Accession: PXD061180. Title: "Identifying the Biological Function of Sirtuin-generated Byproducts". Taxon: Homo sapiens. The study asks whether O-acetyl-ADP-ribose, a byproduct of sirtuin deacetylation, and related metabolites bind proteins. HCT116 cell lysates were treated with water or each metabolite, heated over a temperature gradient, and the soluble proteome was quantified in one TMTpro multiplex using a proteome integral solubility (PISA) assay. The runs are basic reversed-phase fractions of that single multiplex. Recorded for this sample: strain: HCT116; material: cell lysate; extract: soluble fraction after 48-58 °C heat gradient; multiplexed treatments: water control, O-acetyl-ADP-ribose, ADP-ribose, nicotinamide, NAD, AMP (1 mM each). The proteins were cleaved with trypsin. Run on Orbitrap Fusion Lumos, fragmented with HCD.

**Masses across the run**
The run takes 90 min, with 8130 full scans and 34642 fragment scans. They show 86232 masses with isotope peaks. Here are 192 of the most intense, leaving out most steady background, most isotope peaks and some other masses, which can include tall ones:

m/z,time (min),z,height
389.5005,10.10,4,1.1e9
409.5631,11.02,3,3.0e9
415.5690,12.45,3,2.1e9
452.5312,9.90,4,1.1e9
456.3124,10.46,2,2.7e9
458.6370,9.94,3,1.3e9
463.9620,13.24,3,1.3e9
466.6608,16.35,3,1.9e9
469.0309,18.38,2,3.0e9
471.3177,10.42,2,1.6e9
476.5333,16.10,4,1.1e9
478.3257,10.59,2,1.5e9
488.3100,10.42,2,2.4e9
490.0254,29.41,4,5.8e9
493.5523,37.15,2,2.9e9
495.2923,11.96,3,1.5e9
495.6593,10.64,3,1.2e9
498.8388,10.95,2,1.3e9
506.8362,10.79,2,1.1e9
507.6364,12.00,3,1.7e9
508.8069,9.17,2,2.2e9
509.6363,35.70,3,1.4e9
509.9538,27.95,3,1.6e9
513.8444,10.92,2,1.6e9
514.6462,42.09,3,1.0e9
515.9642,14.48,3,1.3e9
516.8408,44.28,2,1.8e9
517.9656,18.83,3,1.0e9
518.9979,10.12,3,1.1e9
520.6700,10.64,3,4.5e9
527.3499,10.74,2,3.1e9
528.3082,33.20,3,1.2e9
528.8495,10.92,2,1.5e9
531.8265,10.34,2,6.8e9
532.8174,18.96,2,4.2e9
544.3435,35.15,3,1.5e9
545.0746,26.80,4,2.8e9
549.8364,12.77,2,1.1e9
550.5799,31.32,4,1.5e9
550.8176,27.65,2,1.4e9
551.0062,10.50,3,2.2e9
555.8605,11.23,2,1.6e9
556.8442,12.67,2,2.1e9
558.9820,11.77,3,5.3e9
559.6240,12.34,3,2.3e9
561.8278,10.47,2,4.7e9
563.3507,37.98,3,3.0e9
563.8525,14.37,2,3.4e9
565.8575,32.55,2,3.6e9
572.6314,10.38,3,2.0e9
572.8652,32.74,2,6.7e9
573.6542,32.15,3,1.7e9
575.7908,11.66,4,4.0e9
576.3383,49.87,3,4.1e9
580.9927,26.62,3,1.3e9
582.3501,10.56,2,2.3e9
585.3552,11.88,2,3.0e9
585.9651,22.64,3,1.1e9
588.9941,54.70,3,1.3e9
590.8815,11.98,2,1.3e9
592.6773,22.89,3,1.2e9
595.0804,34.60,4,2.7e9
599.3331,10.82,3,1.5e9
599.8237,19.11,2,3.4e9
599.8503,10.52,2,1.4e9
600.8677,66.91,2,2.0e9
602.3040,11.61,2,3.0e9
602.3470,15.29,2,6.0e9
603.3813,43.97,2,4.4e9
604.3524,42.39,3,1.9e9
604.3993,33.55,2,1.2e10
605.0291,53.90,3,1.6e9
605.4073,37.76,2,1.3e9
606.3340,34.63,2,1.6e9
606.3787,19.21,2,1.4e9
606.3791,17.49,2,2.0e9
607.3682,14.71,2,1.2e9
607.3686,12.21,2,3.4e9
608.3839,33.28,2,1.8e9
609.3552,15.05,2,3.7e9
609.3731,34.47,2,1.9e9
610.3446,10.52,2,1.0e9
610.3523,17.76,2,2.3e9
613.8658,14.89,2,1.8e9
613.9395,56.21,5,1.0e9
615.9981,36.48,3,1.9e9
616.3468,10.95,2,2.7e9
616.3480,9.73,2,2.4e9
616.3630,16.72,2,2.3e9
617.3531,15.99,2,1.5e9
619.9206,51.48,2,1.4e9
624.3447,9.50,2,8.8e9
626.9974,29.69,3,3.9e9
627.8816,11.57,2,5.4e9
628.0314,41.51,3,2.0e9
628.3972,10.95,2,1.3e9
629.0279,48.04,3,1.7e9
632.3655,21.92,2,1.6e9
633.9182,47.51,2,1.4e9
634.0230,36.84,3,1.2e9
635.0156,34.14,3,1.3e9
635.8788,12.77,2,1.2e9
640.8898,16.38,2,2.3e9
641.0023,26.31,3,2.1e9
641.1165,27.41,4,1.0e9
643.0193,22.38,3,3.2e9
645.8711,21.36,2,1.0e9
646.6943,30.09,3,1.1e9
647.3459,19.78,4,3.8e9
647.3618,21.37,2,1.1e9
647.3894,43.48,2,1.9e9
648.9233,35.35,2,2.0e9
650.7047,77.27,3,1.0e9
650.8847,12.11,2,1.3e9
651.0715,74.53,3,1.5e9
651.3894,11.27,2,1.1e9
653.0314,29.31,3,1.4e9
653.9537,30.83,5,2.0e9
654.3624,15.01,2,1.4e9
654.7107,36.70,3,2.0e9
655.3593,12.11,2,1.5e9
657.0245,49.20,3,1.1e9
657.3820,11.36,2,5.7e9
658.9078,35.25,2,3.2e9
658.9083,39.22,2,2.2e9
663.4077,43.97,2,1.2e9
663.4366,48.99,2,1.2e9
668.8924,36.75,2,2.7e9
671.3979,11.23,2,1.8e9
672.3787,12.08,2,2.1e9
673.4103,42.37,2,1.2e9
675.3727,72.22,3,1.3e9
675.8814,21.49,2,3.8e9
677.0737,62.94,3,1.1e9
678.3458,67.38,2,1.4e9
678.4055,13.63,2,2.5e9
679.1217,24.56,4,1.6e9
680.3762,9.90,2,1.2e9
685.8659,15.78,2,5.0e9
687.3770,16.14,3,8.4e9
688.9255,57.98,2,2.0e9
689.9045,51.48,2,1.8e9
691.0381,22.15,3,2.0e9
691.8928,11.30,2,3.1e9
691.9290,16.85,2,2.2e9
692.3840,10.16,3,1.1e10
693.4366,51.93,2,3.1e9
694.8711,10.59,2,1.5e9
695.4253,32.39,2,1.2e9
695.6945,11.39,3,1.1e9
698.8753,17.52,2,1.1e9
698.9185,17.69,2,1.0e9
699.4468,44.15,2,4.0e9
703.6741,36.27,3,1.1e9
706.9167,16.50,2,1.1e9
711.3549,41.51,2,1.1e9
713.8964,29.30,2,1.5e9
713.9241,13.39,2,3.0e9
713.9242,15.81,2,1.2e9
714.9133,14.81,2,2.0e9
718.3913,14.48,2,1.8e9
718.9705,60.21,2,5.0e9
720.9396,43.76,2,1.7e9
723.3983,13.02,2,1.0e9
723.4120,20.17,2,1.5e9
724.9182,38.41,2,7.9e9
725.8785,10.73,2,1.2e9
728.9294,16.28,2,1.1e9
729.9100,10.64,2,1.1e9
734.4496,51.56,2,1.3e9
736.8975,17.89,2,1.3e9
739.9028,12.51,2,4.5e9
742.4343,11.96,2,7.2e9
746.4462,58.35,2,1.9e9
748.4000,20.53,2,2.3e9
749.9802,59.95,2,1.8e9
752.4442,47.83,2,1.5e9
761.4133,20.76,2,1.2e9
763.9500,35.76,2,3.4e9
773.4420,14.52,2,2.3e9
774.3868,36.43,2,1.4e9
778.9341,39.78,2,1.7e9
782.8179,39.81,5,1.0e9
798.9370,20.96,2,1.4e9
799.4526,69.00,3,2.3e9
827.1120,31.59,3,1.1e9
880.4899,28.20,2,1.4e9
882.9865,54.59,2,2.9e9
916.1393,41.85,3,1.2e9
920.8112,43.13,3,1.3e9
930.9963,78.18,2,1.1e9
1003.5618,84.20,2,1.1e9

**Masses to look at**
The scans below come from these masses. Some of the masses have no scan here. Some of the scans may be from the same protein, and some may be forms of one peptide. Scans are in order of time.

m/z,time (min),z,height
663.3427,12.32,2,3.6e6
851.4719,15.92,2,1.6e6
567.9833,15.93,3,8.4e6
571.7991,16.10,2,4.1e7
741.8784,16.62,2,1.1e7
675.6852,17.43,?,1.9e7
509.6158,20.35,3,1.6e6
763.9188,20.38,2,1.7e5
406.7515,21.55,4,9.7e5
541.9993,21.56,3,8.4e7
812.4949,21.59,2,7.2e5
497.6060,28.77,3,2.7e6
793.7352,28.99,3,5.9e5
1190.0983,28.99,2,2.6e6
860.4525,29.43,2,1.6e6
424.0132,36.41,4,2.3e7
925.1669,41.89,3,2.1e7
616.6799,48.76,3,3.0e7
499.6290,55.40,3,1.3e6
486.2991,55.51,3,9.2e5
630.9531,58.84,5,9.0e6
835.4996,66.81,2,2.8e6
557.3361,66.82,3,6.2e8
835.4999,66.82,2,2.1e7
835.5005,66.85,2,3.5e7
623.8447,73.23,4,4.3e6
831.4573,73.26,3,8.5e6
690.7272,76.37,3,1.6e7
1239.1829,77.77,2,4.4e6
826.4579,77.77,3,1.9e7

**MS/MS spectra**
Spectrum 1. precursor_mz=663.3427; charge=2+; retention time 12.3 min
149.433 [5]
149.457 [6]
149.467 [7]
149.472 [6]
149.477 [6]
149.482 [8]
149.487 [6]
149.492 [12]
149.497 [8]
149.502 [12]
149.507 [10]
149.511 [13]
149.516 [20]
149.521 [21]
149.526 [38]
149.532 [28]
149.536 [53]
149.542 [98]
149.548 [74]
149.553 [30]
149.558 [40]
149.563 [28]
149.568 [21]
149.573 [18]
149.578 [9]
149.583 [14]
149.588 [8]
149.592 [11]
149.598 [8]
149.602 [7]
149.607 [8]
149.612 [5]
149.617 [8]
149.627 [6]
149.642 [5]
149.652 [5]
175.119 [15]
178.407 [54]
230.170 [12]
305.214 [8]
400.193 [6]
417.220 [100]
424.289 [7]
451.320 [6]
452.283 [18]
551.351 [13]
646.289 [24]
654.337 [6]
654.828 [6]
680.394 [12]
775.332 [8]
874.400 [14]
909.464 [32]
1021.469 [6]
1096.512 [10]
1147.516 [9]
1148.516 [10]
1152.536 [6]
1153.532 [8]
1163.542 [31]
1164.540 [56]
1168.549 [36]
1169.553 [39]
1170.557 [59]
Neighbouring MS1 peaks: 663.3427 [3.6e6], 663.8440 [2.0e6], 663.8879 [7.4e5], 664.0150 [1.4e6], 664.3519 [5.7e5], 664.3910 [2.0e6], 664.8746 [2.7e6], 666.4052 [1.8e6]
Interpretation: [TMTpro]-FVEGGDAGNR [99%]
Identified fragments:
y1	175.119
cleaved tag	305.214
y4-NH3	400.193
y4	417.220
a1	424.289
b1	452.283
b2	551.351
y7	646.289
precursor-H2O++	654.337
precursor-NH3++	654.828
b3	680.394
y8	775.332
y9	874.400
b6	909.464

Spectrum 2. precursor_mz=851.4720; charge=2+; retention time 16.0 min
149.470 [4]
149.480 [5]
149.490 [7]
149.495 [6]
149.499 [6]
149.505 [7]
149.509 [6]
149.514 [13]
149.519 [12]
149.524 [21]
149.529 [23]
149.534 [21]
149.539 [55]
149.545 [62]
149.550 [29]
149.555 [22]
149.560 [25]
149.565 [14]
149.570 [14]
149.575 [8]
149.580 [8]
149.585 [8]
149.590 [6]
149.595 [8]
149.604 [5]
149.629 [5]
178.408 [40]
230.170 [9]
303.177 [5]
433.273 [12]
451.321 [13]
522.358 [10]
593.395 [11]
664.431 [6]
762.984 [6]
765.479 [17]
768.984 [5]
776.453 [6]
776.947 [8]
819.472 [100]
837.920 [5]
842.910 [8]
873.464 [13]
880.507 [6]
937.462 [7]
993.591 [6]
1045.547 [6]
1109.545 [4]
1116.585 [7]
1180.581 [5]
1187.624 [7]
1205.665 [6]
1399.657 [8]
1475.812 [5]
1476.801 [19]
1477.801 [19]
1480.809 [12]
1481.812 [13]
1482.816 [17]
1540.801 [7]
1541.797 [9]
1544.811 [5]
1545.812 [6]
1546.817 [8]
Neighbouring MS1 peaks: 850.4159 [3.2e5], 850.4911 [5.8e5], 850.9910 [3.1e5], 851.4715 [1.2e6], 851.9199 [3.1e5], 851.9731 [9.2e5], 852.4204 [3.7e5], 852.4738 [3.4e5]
Interpretation: [TMTpro]-QM[Oxidation]ELDTAAAK[TMTpro] [90%]
Identified fragments:
b1	433.273
y1	451.321
y2	522.358
y3	593.395
y4	664.431
y5	765.479
precursor-CH4SO++	819.472
b5-CH4SO	873.464
y6	880.507
b5	937.462
y7	993.591
b7-CH4SO	1045.547
b7	1109.545
b8-CH4SO	1116.585
b8	1180.581
b9-CH4SO	1187.624
y9-CH4SO	1205.665

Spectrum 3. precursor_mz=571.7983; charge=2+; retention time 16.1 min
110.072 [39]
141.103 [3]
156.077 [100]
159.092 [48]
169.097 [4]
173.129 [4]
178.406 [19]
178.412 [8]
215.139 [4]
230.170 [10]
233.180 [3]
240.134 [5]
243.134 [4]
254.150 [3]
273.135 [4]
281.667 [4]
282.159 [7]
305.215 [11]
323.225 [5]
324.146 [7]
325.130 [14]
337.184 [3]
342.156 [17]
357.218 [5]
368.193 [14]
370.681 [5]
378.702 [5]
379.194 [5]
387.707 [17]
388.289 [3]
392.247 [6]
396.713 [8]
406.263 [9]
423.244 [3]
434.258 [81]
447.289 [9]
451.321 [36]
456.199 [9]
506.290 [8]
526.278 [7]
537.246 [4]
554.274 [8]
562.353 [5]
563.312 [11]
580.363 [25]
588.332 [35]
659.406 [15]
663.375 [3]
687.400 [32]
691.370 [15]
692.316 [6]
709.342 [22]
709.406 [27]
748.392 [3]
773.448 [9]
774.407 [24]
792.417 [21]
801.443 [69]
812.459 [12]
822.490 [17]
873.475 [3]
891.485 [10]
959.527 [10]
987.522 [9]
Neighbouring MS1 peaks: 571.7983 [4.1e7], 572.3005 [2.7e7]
Interpretation: [TMTpro]-EPGVNWH [95%]
Identified fragments:
H immonium	110.072
y1	156.077
W immonium	159.092
int. PGV	254.150
cleaved tag	305.215
y2-H2O	324.146
y2	342.156
int. PGVN	368.193
a1	406.263
b1	434.258
y3	456.199
int. PGVNW	554.274
b3	588.332
a4	659.406
b4	687.400
y6-NH3	692.316
y6	709.342
a5	773.448
b5	801.443
a6	959.527
b6	987.522

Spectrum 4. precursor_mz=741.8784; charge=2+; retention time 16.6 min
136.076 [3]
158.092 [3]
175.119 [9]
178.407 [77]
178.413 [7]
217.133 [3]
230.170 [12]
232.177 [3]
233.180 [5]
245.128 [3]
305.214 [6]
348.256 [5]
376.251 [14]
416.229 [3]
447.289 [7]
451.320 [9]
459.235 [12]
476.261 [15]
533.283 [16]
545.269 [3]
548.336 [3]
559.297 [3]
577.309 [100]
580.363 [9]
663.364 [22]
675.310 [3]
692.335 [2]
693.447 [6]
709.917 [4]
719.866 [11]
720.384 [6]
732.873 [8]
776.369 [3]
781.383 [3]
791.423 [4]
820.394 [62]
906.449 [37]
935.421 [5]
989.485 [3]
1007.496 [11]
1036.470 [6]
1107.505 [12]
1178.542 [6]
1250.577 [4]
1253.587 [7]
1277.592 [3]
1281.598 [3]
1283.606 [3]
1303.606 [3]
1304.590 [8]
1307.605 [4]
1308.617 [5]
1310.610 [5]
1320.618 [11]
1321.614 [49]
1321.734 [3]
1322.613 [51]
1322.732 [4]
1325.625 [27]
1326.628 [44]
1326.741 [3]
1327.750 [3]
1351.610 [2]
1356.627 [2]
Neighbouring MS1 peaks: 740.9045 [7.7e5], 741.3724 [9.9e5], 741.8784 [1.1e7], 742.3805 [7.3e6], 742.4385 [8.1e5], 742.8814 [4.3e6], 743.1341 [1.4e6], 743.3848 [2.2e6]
Interpretation: [TMTpro]-AATDGADTPFGR [99%]
Identified fragments:
y1-NH3	158.092
y1	175.119
int. PF-CO	217.133
int. PF	245.128
cleaved tag	305.214
a1	348.256
b1	376.251
b2	447.289
y4-NH3	459.235
y4	476.261
b3	548.336
y5-H2O	559.297
y5	577.309
b4	663.364
y6-NH3	675.310
y6	692.335
b5	720.384
precursor-H2O++	732.873
b6	791.423
y8	820.394
b7	906.449
y9	935.421
b8-H2O	989.485
b8	1007.496
y10	1036.470
y11	1107.505

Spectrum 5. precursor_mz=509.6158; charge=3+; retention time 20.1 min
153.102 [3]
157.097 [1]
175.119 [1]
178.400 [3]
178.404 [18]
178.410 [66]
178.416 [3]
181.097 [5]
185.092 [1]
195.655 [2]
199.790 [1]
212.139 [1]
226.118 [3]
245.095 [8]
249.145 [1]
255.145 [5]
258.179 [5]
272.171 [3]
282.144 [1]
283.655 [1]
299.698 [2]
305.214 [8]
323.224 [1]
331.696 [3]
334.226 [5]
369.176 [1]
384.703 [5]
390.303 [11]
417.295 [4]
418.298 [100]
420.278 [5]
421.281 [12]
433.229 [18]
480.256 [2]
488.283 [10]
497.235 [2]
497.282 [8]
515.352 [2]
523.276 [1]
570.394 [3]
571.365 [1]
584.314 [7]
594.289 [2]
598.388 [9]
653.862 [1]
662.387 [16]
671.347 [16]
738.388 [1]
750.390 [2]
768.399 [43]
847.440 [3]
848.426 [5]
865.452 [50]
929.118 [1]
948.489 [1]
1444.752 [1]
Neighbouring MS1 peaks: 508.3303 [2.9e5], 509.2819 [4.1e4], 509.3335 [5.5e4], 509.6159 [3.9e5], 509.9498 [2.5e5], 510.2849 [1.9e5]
Interpretation: [TMTpro]-IPM[Oxidation]PPSSPQPR [99%]
Identified fragments:
int. PS-CO	157.097
y1	175.119
int. PS	185.092
int. PQ	226.118
int. PM[Oxidation]	245.095
y4++	249.145
y2-NH3	255.145
y2	272.171
int. PPS	282.144
y5-H2O++	283.655
cleaved tag	305.214
int. PPSS	369.176
y7++	384.703
a1	390.303
b1	418.298
y8++	433.229
y4-NH3	480.256
precursor-CH4SO+++	488.283
int. PSSPQ	497.235
y4	497.282
b2	515.352
y5	584.314
int. PPSSPQ	594.289
b3-CH4SO	598.388
b3	662.387
y6	671.347
y7-H2O	750.390
y7	768.399
y8-H2O	847.440
y8-NH3	848.426
y8	865.452
y9-CH4SO	948.489

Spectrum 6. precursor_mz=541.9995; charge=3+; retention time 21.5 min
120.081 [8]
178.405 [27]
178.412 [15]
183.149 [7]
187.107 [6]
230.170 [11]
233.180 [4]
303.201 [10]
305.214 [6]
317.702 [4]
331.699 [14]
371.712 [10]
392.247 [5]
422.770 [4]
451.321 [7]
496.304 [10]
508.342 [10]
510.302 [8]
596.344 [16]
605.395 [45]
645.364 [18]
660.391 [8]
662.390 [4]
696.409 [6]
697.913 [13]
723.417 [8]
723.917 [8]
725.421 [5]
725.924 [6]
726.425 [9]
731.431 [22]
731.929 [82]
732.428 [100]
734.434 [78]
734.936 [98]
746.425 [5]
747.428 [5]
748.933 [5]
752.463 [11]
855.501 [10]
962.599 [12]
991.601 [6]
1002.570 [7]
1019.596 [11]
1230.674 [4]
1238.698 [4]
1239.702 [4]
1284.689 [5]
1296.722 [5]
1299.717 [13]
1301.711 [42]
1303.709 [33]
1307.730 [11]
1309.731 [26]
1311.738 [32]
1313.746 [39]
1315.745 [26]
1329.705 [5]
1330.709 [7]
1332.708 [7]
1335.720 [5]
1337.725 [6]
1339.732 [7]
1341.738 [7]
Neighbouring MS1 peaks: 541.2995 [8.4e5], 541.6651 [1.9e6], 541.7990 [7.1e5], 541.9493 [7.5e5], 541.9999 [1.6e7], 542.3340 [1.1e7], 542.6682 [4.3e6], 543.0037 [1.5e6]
Interpretation: [TMTpro]-SNRPIFPGK[TMTpro] [99%]
Identified fragments:
F immonium	120.081
y3++	303.201
cleaved tag	305.214
b3++	331.699
b4-NH3++	371.712
b1	392.247
y1	451.321
y2	508.342
b6++	510.302
y3	605.395
b3-NH3	645.364
b3	662.390
y4	752.463
b5-NH3	855.501
y6	962.599
a6	991.601
b6-NH3	1002.570
b6	1019.596

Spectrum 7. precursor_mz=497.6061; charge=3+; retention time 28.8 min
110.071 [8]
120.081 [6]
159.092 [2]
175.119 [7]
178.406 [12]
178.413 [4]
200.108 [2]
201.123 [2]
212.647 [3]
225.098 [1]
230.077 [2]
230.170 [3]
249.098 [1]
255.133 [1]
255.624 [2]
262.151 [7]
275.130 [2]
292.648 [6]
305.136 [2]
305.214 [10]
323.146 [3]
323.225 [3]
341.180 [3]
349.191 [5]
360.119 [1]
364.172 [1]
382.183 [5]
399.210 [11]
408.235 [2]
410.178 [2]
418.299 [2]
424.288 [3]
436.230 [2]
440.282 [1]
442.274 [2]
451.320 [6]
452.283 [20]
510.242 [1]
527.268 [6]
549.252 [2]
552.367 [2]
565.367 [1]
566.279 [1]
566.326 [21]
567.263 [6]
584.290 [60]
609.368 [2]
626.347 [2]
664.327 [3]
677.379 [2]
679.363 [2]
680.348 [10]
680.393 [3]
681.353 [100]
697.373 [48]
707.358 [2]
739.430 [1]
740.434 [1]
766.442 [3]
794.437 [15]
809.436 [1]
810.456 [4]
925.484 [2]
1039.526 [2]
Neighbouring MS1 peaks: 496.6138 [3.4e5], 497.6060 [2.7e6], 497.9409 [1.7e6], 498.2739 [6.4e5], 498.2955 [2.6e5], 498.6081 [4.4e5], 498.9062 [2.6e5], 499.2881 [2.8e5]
Interpretation: [TMTpro]-FNDILGQHSR [99%]
Identified fragments:
H immonium	110.071
F immonium	120.081
y1	175.119
y3++	200.108
int. HS	225.098
int. ND	230.077
y4-H2O++	255.133
y4-NH3++	255.624
y2	262.151
y5++	292.648
cleaved tag	305.214
int. GQH	323.146
y6++	349.191
y3-NH3	382.183
y3	399.210
int. GQHS	410.178
a1	424.288
int. LGQH	436.230
b1	452.283
y4-NH3	510.242
y4	527.268
y5-H2O	566.279
b2	566.326
y5-NH3	567.263
y5	584.290
b3-NH3	664.327
y6-H2O	679.363
y6-NH3	680.348
b3	681.353
y6	697.373
a4	766.442
b4	794.437
y7	810.456
y8	925.484
y9	1039.526

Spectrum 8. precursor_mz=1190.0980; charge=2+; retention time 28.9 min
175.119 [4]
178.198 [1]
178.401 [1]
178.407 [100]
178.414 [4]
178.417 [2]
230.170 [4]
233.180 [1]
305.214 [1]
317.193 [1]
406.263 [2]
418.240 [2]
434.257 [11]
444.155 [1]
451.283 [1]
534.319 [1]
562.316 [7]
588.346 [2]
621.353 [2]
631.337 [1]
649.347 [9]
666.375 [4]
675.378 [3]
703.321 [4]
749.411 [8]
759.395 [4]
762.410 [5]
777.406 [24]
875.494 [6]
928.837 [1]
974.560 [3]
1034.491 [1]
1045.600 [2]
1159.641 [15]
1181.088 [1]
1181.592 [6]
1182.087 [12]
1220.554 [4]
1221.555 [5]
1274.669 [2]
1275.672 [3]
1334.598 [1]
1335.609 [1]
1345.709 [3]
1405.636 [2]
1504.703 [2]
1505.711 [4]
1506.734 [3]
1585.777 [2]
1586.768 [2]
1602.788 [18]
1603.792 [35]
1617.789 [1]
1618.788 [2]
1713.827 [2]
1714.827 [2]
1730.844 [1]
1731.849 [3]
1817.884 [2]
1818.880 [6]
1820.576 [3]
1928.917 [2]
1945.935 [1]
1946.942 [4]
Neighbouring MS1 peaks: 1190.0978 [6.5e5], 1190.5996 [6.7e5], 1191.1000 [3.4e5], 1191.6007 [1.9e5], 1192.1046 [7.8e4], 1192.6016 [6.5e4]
Interpretation: [TMTpro]-EQSQPC[Carbamidomethyl]ADNAVLSSGLTAAR [99%]
Identified fragments:
y1	175.119
cleaved tag	305.214
y3	317.193
a1	406.263
y4	418.240
b1	434.257
int. PC[Carbamidomethyl]AD	444.155
a2	534.319
b2	562.316
y6	588.346
a3	621.353
b3-H2O	631.337
b3	649.347
y7	675.378
a4	749.411
b4-H2O	759.395
y8	762.410
b4	777.406
y9	875.494
y10	974.560
b6	1034.491
y11	1045.600
y12	1159.641
precursor-H2O++	1181.088
precursor-NH3++	1181.592
precursor-NH3++ isotope	1182.087
b8	1220.554
b8 isotope	1221.555
y13	1274.669
b9	1334.598
b9 isotope	1335.609
y14	1345.709
b10	1405.636
b11	1504.703
y16-NH3	1585.777
y16-NH3 isotope	1586.768
y16	1602.788
b12	1617.789
b12 isotope	1618.788
y17-NH3	1713.827
y17-NH3 isotope	1714.827
y17	1730.844
y18	1817.884
y19-NH3	1928.917
y19	1945.935

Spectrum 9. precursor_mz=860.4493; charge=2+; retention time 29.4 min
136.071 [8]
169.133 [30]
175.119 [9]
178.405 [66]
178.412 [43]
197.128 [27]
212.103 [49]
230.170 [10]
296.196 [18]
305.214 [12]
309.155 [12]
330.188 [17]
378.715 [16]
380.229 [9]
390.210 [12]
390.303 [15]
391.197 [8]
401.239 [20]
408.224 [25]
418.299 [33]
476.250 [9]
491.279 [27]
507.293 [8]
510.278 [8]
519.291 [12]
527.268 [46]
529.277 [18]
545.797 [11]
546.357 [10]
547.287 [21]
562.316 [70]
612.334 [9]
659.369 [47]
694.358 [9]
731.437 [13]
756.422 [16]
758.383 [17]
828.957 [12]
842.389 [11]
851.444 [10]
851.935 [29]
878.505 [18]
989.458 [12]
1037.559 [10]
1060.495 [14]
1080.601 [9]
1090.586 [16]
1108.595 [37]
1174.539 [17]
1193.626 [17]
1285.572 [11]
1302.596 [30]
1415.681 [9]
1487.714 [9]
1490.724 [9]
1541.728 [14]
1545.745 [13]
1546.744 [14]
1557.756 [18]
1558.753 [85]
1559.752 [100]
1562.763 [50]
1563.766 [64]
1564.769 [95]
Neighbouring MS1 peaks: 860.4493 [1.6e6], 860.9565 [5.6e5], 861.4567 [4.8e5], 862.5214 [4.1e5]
Interpretation: [TMTpro]-LQNAFWEHGASR [99%]
Identified fragments:
y1	175.119
cleaved tag	305.214
y4	390.210
a1	390.303
b1	418.299
y5	527.268
b2	546.357
b9++	694.358
b4	731.437
y7	842.389
precursor-H2O++	851.444
precursor-NH3++	851.935
b5	878.505
y8	989.458
y9	1060.495
y10	1174.539
b7	1193.626
y11-NH3	1285.572
y11	1302.596

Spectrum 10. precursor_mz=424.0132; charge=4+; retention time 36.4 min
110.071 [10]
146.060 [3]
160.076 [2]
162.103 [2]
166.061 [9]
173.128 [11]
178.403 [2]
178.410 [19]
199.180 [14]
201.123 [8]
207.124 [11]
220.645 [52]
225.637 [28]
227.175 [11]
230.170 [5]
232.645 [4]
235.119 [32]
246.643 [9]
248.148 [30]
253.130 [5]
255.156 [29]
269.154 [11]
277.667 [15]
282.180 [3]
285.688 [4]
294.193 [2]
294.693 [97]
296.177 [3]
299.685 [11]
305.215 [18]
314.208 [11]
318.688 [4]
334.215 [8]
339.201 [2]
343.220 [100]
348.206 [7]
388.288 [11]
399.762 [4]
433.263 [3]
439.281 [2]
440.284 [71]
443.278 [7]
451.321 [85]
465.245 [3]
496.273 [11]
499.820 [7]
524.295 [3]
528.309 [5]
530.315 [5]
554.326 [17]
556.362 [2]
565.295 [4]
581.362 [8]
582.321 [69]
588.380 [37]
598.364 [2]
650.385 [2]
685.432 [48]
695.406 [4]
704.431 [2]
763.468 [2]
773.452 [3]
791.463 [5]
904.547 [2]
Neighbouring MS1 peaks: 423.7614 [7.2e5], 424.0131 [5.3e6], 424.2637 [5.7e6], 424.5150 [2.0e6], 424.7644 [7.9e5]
Interpretation: [TMTpro]-NYLLSLPHK[TMTpro] [99%]
Identified fragments:
H immonium	110.071
int. LS-CO	173.128
int. LL-CO	199.180
int. LS	201.123
int. PH-CO	207.124
int. LL	227.175
int. PH	235.119
y2++	294.693
cleaved tag	305.215
int. LLS	314.208
y3++	343.220
int. LPH	348.206
y4++	399.762
y5++	443.278
y1	451.321
y6++	499.820
a2	554.326
y7++	556.362
b2-NH3	565.295
b2	582.321
y2	588.380
y3	685.432
b3	695.406
b4-NH3	791.463

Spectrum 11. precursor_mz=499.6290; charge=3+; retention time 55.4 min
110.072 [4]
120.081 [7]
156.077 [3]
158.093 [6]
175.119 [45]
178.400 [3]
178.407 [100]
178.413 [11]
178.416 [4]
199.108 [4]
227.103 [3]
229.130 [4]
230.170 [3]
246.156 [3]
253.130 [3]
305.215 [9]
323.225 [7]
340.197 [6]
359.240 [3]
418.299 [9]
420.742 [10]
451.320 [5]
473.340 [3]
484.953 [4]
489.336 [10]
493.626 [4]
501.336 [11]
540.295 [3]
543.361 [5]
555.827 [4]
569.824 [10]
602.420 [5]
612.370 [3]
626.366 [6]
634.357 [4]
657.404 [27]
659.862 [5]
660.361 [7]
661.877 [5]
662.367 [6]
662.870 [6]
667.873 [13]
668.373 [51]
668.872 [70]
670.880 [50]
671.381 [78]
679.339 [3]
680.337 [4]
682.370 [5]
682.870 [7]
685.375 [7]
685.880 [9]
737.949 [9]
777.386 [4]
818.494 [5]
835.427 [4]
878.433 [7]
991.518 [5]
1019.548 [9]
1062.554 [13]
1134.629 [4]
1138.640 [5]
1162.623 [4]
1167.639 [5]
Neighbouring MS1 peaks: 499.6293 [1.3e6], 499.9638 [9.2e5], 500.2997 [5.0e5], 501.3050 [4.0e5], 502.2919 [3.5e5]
Interpretation: [TMTpro]-IALTDNALIAR, carrying a sodium ion in place of a proton (+21.982 Da) at an undetermined site [90%]
Identified fragments:
y1-NH3	158.093
y1	175.119
y2-NH3	229.130
y2	246.156
cleaved tag	305.215
y3	359.240
b1	418.299
b2	489.336
precursor-H2O+++	493.626
y10++	540.295
y5	543.361
b3	602.420
y6	657.404
y7-NH3	777.386
y8-NH3	878.433
y9-NH3	991.518
y10-NH3	1062.554
b8	1138.640

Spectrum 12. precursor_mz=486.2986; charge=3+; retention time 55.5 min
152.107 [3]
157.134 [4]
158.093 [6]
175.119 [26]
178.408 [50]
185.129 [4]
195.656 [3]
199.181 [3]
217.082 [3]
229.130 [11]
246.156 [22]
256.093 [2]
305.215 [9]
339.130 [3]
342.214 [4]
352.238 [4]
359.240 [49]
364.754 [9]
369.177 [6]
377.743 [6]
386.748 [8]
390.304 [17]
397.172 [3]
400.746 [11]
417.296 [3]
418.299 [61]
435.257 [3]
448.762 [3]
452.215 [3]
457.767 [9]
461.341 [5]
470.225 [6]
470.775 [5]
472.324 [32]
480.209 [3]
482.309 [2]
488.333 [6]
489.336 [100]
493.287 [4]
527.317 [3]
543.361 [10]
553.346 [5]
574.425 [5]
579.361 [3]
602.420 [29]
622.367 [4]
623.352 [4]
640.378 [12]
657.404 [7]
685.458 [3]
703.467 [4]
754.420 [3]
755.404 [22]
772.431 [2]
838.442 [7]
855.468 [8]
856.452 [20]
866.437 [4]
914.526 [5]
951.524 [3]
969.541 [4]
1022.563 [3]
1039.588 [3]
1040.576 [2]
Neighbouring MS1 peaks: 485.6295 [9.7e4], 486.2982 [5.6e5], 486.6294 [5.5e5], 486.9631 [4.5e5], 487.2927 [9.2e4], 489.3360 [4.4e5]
Compared with scan 11, the neutral mass is about 39.99 Da lighter. Recurring here: scan 11's b1, b2, b3, y1, y2, y3, y5 and y6.
Interpretation: [TMTpro]-IALT[Dehydrated]DNALIAR [55%]; [TMTpro]-IALTD[Dehydrated]NALIAR [35%]
Too few site-determining ions to place the modification firmly.
Identified fragments for the leading candidate:
int. AL-CO	157.134
y1-NH3	158.093
y1	175.119
int. AL	185.129
y2-NH3	229.130
y2	246.156
cleaved tag	305.215
y3-NH3	342.214
y3	359.240
a1	390.304
b1	418.299
a2	461.341
y4	472.324
b2	489.336
y5	543.361
a3	574.425
b3	602.420
y6-NH3	640.378
y6	657.404
b4	685.458
y7-H2O	754.420
y7-NH3	755.404
y7	772.431
y8-NH3	838.442
y8	855.468
b6	914.526
y9-NH3	951.524
y10-NH3	1022.563
y10	1039.588

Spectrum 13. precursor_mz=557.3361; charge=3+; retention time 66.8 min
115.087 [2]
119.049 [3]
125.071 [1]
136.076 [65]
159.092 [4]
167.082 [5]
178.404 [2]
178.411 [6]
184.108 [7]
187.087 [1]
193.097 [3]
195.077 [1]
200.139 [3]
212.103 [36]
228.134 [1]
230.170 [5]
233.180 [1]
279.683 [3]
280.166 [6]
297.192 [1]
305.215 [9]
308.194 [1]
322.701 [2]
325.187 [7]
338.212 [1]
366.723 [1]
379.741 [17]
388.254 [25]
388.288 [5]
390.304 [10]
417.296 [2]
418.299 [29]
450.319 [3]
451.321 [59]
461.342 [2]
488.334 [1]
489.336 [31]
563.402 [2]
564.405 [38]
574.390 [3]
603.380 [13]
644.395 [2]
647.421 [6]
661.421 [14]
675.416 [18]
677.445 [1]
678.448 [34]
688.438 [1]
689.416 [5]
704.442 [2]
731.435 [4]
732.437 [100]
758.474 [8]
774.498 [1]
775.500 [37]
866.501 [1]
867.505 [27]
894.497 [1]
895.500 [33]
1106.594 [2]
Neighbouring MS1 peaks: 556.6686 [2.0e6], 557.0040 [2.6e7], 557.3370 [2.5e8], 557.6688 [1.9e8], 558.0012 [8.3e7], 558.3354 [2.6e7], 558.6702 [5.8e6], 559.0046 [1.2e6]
Interpretation: [TMTpro]-IAWGYPNLK[TMTpro] [99%]
Identified fragments:
Y immonium	136.076
W immonium	159.092
int. PN-CO	184.108
int. NL-CO	200.139
int. PN	212.103
int. NL	228.134
cleaved tag	305.215
int. PNL	325.187
y4-NH3++	379.741
y4++	388.254
a1	390.304
b1	418.299
y1	451.321
a2	461.342
b2	489.336
y2	564.405
a3	647.421
y3-NH3	661.421
b3	675.416
y3	678.448
a4	704.442
b4	732.437
y4-NH3	758.474
y4	775.500
a5	867.505
b5	895.500
b7	1106.594

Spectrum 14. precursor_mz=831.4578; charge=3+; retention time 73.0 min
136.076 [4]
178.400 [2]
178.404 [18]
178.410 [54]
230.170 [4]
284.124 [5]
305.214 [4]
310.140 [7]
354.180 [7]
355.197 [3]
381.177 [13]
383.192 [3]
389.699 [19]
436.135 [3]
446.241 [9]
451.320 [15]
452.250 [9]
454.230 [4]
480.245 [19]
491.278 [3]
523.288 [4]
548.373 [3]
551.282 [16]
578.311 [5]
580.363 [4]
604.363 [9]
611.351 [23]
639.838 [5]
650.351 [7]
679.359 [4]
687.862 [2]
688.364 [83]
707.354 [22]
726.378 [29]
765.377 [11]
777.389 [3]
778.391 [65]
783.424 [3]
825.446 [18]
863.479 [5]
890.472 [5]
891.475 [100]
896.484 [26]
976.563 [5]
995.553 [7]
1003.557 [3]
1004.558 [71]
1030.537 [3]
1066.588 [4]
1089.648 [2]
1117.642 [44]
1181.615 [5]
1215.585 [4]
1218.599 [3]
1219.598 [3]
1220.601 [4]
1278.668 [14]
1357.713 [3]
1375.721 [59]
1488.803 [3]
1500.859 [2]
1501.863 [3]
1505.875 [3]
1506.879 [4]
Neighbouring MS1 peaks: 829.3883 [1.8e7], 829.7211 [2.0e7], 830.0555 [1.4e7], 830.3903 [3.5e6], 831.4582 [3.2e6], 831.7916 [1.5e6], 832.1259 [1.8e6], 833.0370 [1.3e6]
Interpretation: [TMTpro]-SGEEALIIPPDAVAVDC[Carbamidomethyl]K[TMTpro] [99%]
Identified fragments:
int. PDA	284.124
cleaved tag	305.214
int. PPD	310.140
int. PPDA	381.177
int. PDAV	383.192
y1	451.320
int. PDAVA	454.230
int. PPDAV	480.245
int. PPDAVA	551.282
b3	578.311
y2	611.351
y9++	639.838
y10-H2O++	679.359
y10++	688.364
b4	707.354
y3	726.378
b5	778.391
y4	825.446
a6	863.479
b6	891.475
y5	896.484
a7	976.563
y6	995.553
b7	1004.558
y7	1066.588
a8	1089.648
b8	1117.642
y8	1181.615
y9	1278.668
y10-H2O	1357.713
y10	1375.721
y11	1488.803

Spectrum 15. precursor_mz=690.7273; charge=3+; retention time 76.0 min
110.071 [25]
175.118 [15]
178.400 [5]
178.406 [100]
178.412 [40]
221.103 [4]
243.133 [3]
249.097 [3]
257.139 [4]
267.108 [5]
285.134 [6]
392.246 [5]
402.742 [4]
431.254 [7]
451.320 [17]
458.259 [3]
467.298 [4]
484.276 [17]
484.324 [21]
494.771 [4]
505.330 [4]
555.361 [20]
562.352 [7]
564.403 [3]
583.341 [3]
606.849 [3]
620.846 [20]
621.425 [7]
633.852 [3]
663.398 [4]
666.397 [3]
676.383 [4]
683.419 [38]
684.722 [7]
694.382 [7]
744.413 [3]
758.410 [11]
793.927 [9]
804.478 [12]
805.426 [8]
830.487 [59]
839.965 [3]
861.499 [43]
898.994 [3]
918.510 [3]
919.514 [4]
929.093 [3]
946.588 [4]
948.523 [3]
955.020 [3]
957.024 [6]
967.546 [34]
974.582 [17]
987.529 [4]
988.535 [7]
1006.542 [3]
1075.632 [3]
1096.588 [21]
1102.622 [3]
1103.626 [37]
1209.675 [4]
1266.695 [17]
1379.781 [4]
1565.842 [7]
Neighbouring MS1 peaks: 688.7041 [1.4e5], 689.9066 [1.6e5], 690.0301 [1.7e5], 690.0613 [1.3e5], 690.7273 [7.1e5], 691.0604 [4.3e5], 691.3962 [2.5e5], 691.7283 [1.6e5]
Interpretation: [TMTpro]-SLGELGLEHFQAPLVR [99%]
Identified fragments:
H immonium	110.071
y1	175.118
int. EL	243.133
int. EH-H2O	249.097
int. HF-CO	257.139
int. EH	267.108
int. HF	285.134
b1	392.246
y4-NH3	467.298
y8++	484.276
y4	484.324
b2	505.330
y5	555.361
b3	562.352
b9++	620.846
y11++	633.852
y6-NH3	666.397
y6	683.419
precursor-H2O+++	684.722
b10++	694.382
b11++	758.410
b12++	793.927
b5	804.478
y7	830.487
y15++	839.965
b6	861.499
b14++	898.994
a7	946.588
b15++	948.523
y8	967.546
b7	974.582
a8	1075.632
y9	1096.588
b8	1103.626
y10	1209.675
y11	1266.695
y12	1379.781
y14	1565.842

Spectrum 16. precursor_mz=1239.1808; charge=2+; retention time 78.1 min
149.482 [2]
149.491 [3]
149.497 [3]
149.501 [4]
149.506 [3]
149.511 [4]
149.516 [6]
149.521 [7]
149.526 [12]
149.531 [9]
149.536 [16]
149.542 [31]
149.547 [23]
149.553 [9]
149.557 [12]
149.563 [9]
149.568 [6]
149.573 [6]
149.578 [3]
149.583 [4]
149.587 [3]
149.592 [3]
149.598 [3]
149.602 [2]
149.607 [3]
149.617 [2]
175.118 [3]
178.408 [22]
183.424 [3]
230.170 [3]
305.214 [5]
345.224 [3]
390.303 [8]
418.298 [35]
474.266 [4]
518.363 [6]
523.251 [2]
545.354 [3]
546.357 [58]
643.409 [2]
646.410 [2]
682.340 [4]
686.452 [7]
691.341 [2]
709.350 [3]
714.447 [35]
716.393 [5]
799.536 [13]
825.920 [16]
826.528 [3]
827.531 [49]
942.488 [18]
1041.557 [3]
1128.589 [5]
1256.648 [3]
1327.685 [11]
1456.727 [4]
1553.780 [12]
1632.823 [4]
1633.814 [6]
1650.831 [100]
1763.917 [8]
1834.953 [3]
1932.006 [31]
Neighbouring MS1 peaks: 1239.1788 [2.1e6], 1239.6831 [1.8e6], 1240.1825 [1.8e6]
Interpretation: [TMTpro]-LQPALPPEAQSVPELEEVAR [99%]
Identified fragments:
y1	175.118
cleaved tag	305.214
y3	345.224
a1	390.303
b1	418.298
y4	474.266
a2	518.363
int. PPEAQ	523.251
b2	546.357
b3	643.409
a4	686.452
b4	714.447
y6	716.393
a5	799.536
y15++	825.920
b5	827.531
y8	942.488
y9	1041.557
y10	1128.589
y11	1256.648
y12	1327.685
y13	1456.727
y14	1553.780
y15-H2O	1632.823
y15-NH3	1633.814
y15	1650.831
y16	1763.917
y17	1834.953
y18	1932.006

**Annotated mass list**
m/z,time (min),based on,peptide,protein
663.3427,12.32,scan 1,[TMTpro]-FVEGGDAGNR,RPL7
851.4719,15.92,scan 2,[TMTpro]-QM[Oxidation]ELDTAAAK[TMTpro],PPP1R13L
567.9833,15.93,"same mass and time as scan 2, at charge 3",[TMTpro]-QM[Oxidation]ELDTAAAK[TMTpro],PPP1R13L
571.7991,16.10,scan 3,[TMTpro]-EPGVNWH,OGFR
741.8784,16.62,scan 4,[TMTpro]-AATDGADTPFGR,PPP1R13L
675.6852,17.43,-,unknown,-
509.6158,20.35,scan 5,[TMTpro]-IPM[Oxidation]PPSSPQPR,PPP1R13L
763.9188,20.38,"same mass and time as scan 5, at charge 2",[TMTpro]-IPM[Oxidation]PPSSPQPR,PPP1R13L
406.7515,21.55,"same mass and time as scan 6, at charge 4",[TMTpro]-SNRPIFPGK[TMTpro],MAPK1 (or a close relative)
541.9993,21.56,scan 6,[TMTpro]-SNRPIFPGK[TMTpro],MAPK1 (or a close relative)
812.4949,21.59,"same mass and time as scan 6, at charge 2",[TMTpro]-SNRPIFPGK[TMTpro],MAPK1 (or a close relative)
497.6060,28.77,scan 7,[TMTpro]-FNDILGQHSR,CSNK2A2
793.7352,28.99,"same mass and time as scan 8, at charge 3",[TMTpro]-EQSQPC[Carbamidomethyl]ADNAVLSSGLTAAR,CSNK2A2
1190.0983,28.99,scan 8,[TMTpro]-EQSQPC[Carbamidomethyl]ADNAVLSSGLTAAR,CSNK2A2
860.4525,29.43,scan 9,[TMTpro]-LQNAFWEHGASR,PPP1R13L
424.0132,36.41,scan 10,[TMTpro]-NYLLSLPHK[TMTpro],MAPK1
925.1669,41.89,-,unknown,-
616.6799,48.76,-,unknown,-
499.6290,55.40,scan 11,"[TMTpro]-IALTDNALIAR plus a sodium ion in place of a proton (+21.982 Da), site not determined",RPL7
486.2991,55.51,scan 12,[TMTpro]-IALT[Dehydrated]DNALIAR (site uncertain),RPL7
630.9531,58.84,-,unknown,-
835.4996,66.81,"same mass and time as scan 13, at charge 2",[TMTpro]-IAWGYPNLK[TMTpro],RPL7
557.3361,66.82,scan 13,[TMTpro]-IAWGYPNLK[TMTpro],RPL7
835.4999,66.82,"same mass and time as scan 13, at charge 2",[TMTpro]-IAWGYPNLK[TMTpro],RPL7
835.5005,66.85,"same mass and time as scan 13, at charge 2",[TMTpro]-IAWGYPNLK[TMTpro],RPL7
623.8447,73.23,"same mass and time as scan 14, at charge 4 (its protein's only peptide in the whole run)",[TMTpro]-SGEEALIIPPDAVAVDC[Carbamidomethyl]K[TMTpro],ITM2B (rests on one peptide)
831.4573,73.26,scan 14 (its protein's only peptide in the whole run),[TMTpro]-SGEEALIIPPDAVAVDC[Carbamidomethyl]K[TMTpro],ITM2B (rests on one peptide)
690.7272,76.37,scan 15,[TMTpro]-SLGELGLEHFQAPLVR,OGFR
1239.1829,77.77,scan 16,[TMTpro]-LQPALPPEAQSVPELEEVAR,PPP1R13L
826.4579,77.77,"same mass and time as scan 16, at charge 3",[TMTpro]-LQPALPPEAQSVPELEEVAR,PPP1R13L

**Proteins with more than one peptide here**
- Scans 1, 11, 12 and 13: 3 peptides of Large ribosomal subunit protein uL30 (RPL7, P18124). These scans cover residues 140-148, 167-177 and 227-236 of its 248 residues.
- Scans 2, 4, 5, 9 and 16: 5 peptides of RelA-associated inhibitor (PPP1R13L, Q8WUF5). These scans cover residues 29-38, 88-99, 352-362, 378-389 and 493-512 of its 828 residues.
- Scans 3 and 15: 2 peptides of Opioid growth factor receptor (OGFR, Q9NZT2). These scans cover residues 139-145 and 219-234 of its 677 residues.
- Scans 6 and 10: 2 peptides of Mitogen-activated protein kinase 1 (MAPK1, P28482). These scans cover residues 223-231 and 262-270 of its 360 residues. 1 of the peptides could also come from a close relative.
- Scans 7 and 8: 2 peptides of Casein kinase II subunit alpha' (CSNK2A2, P19784). These scans cover residues 270-279 and 331-350 of its 350 residues.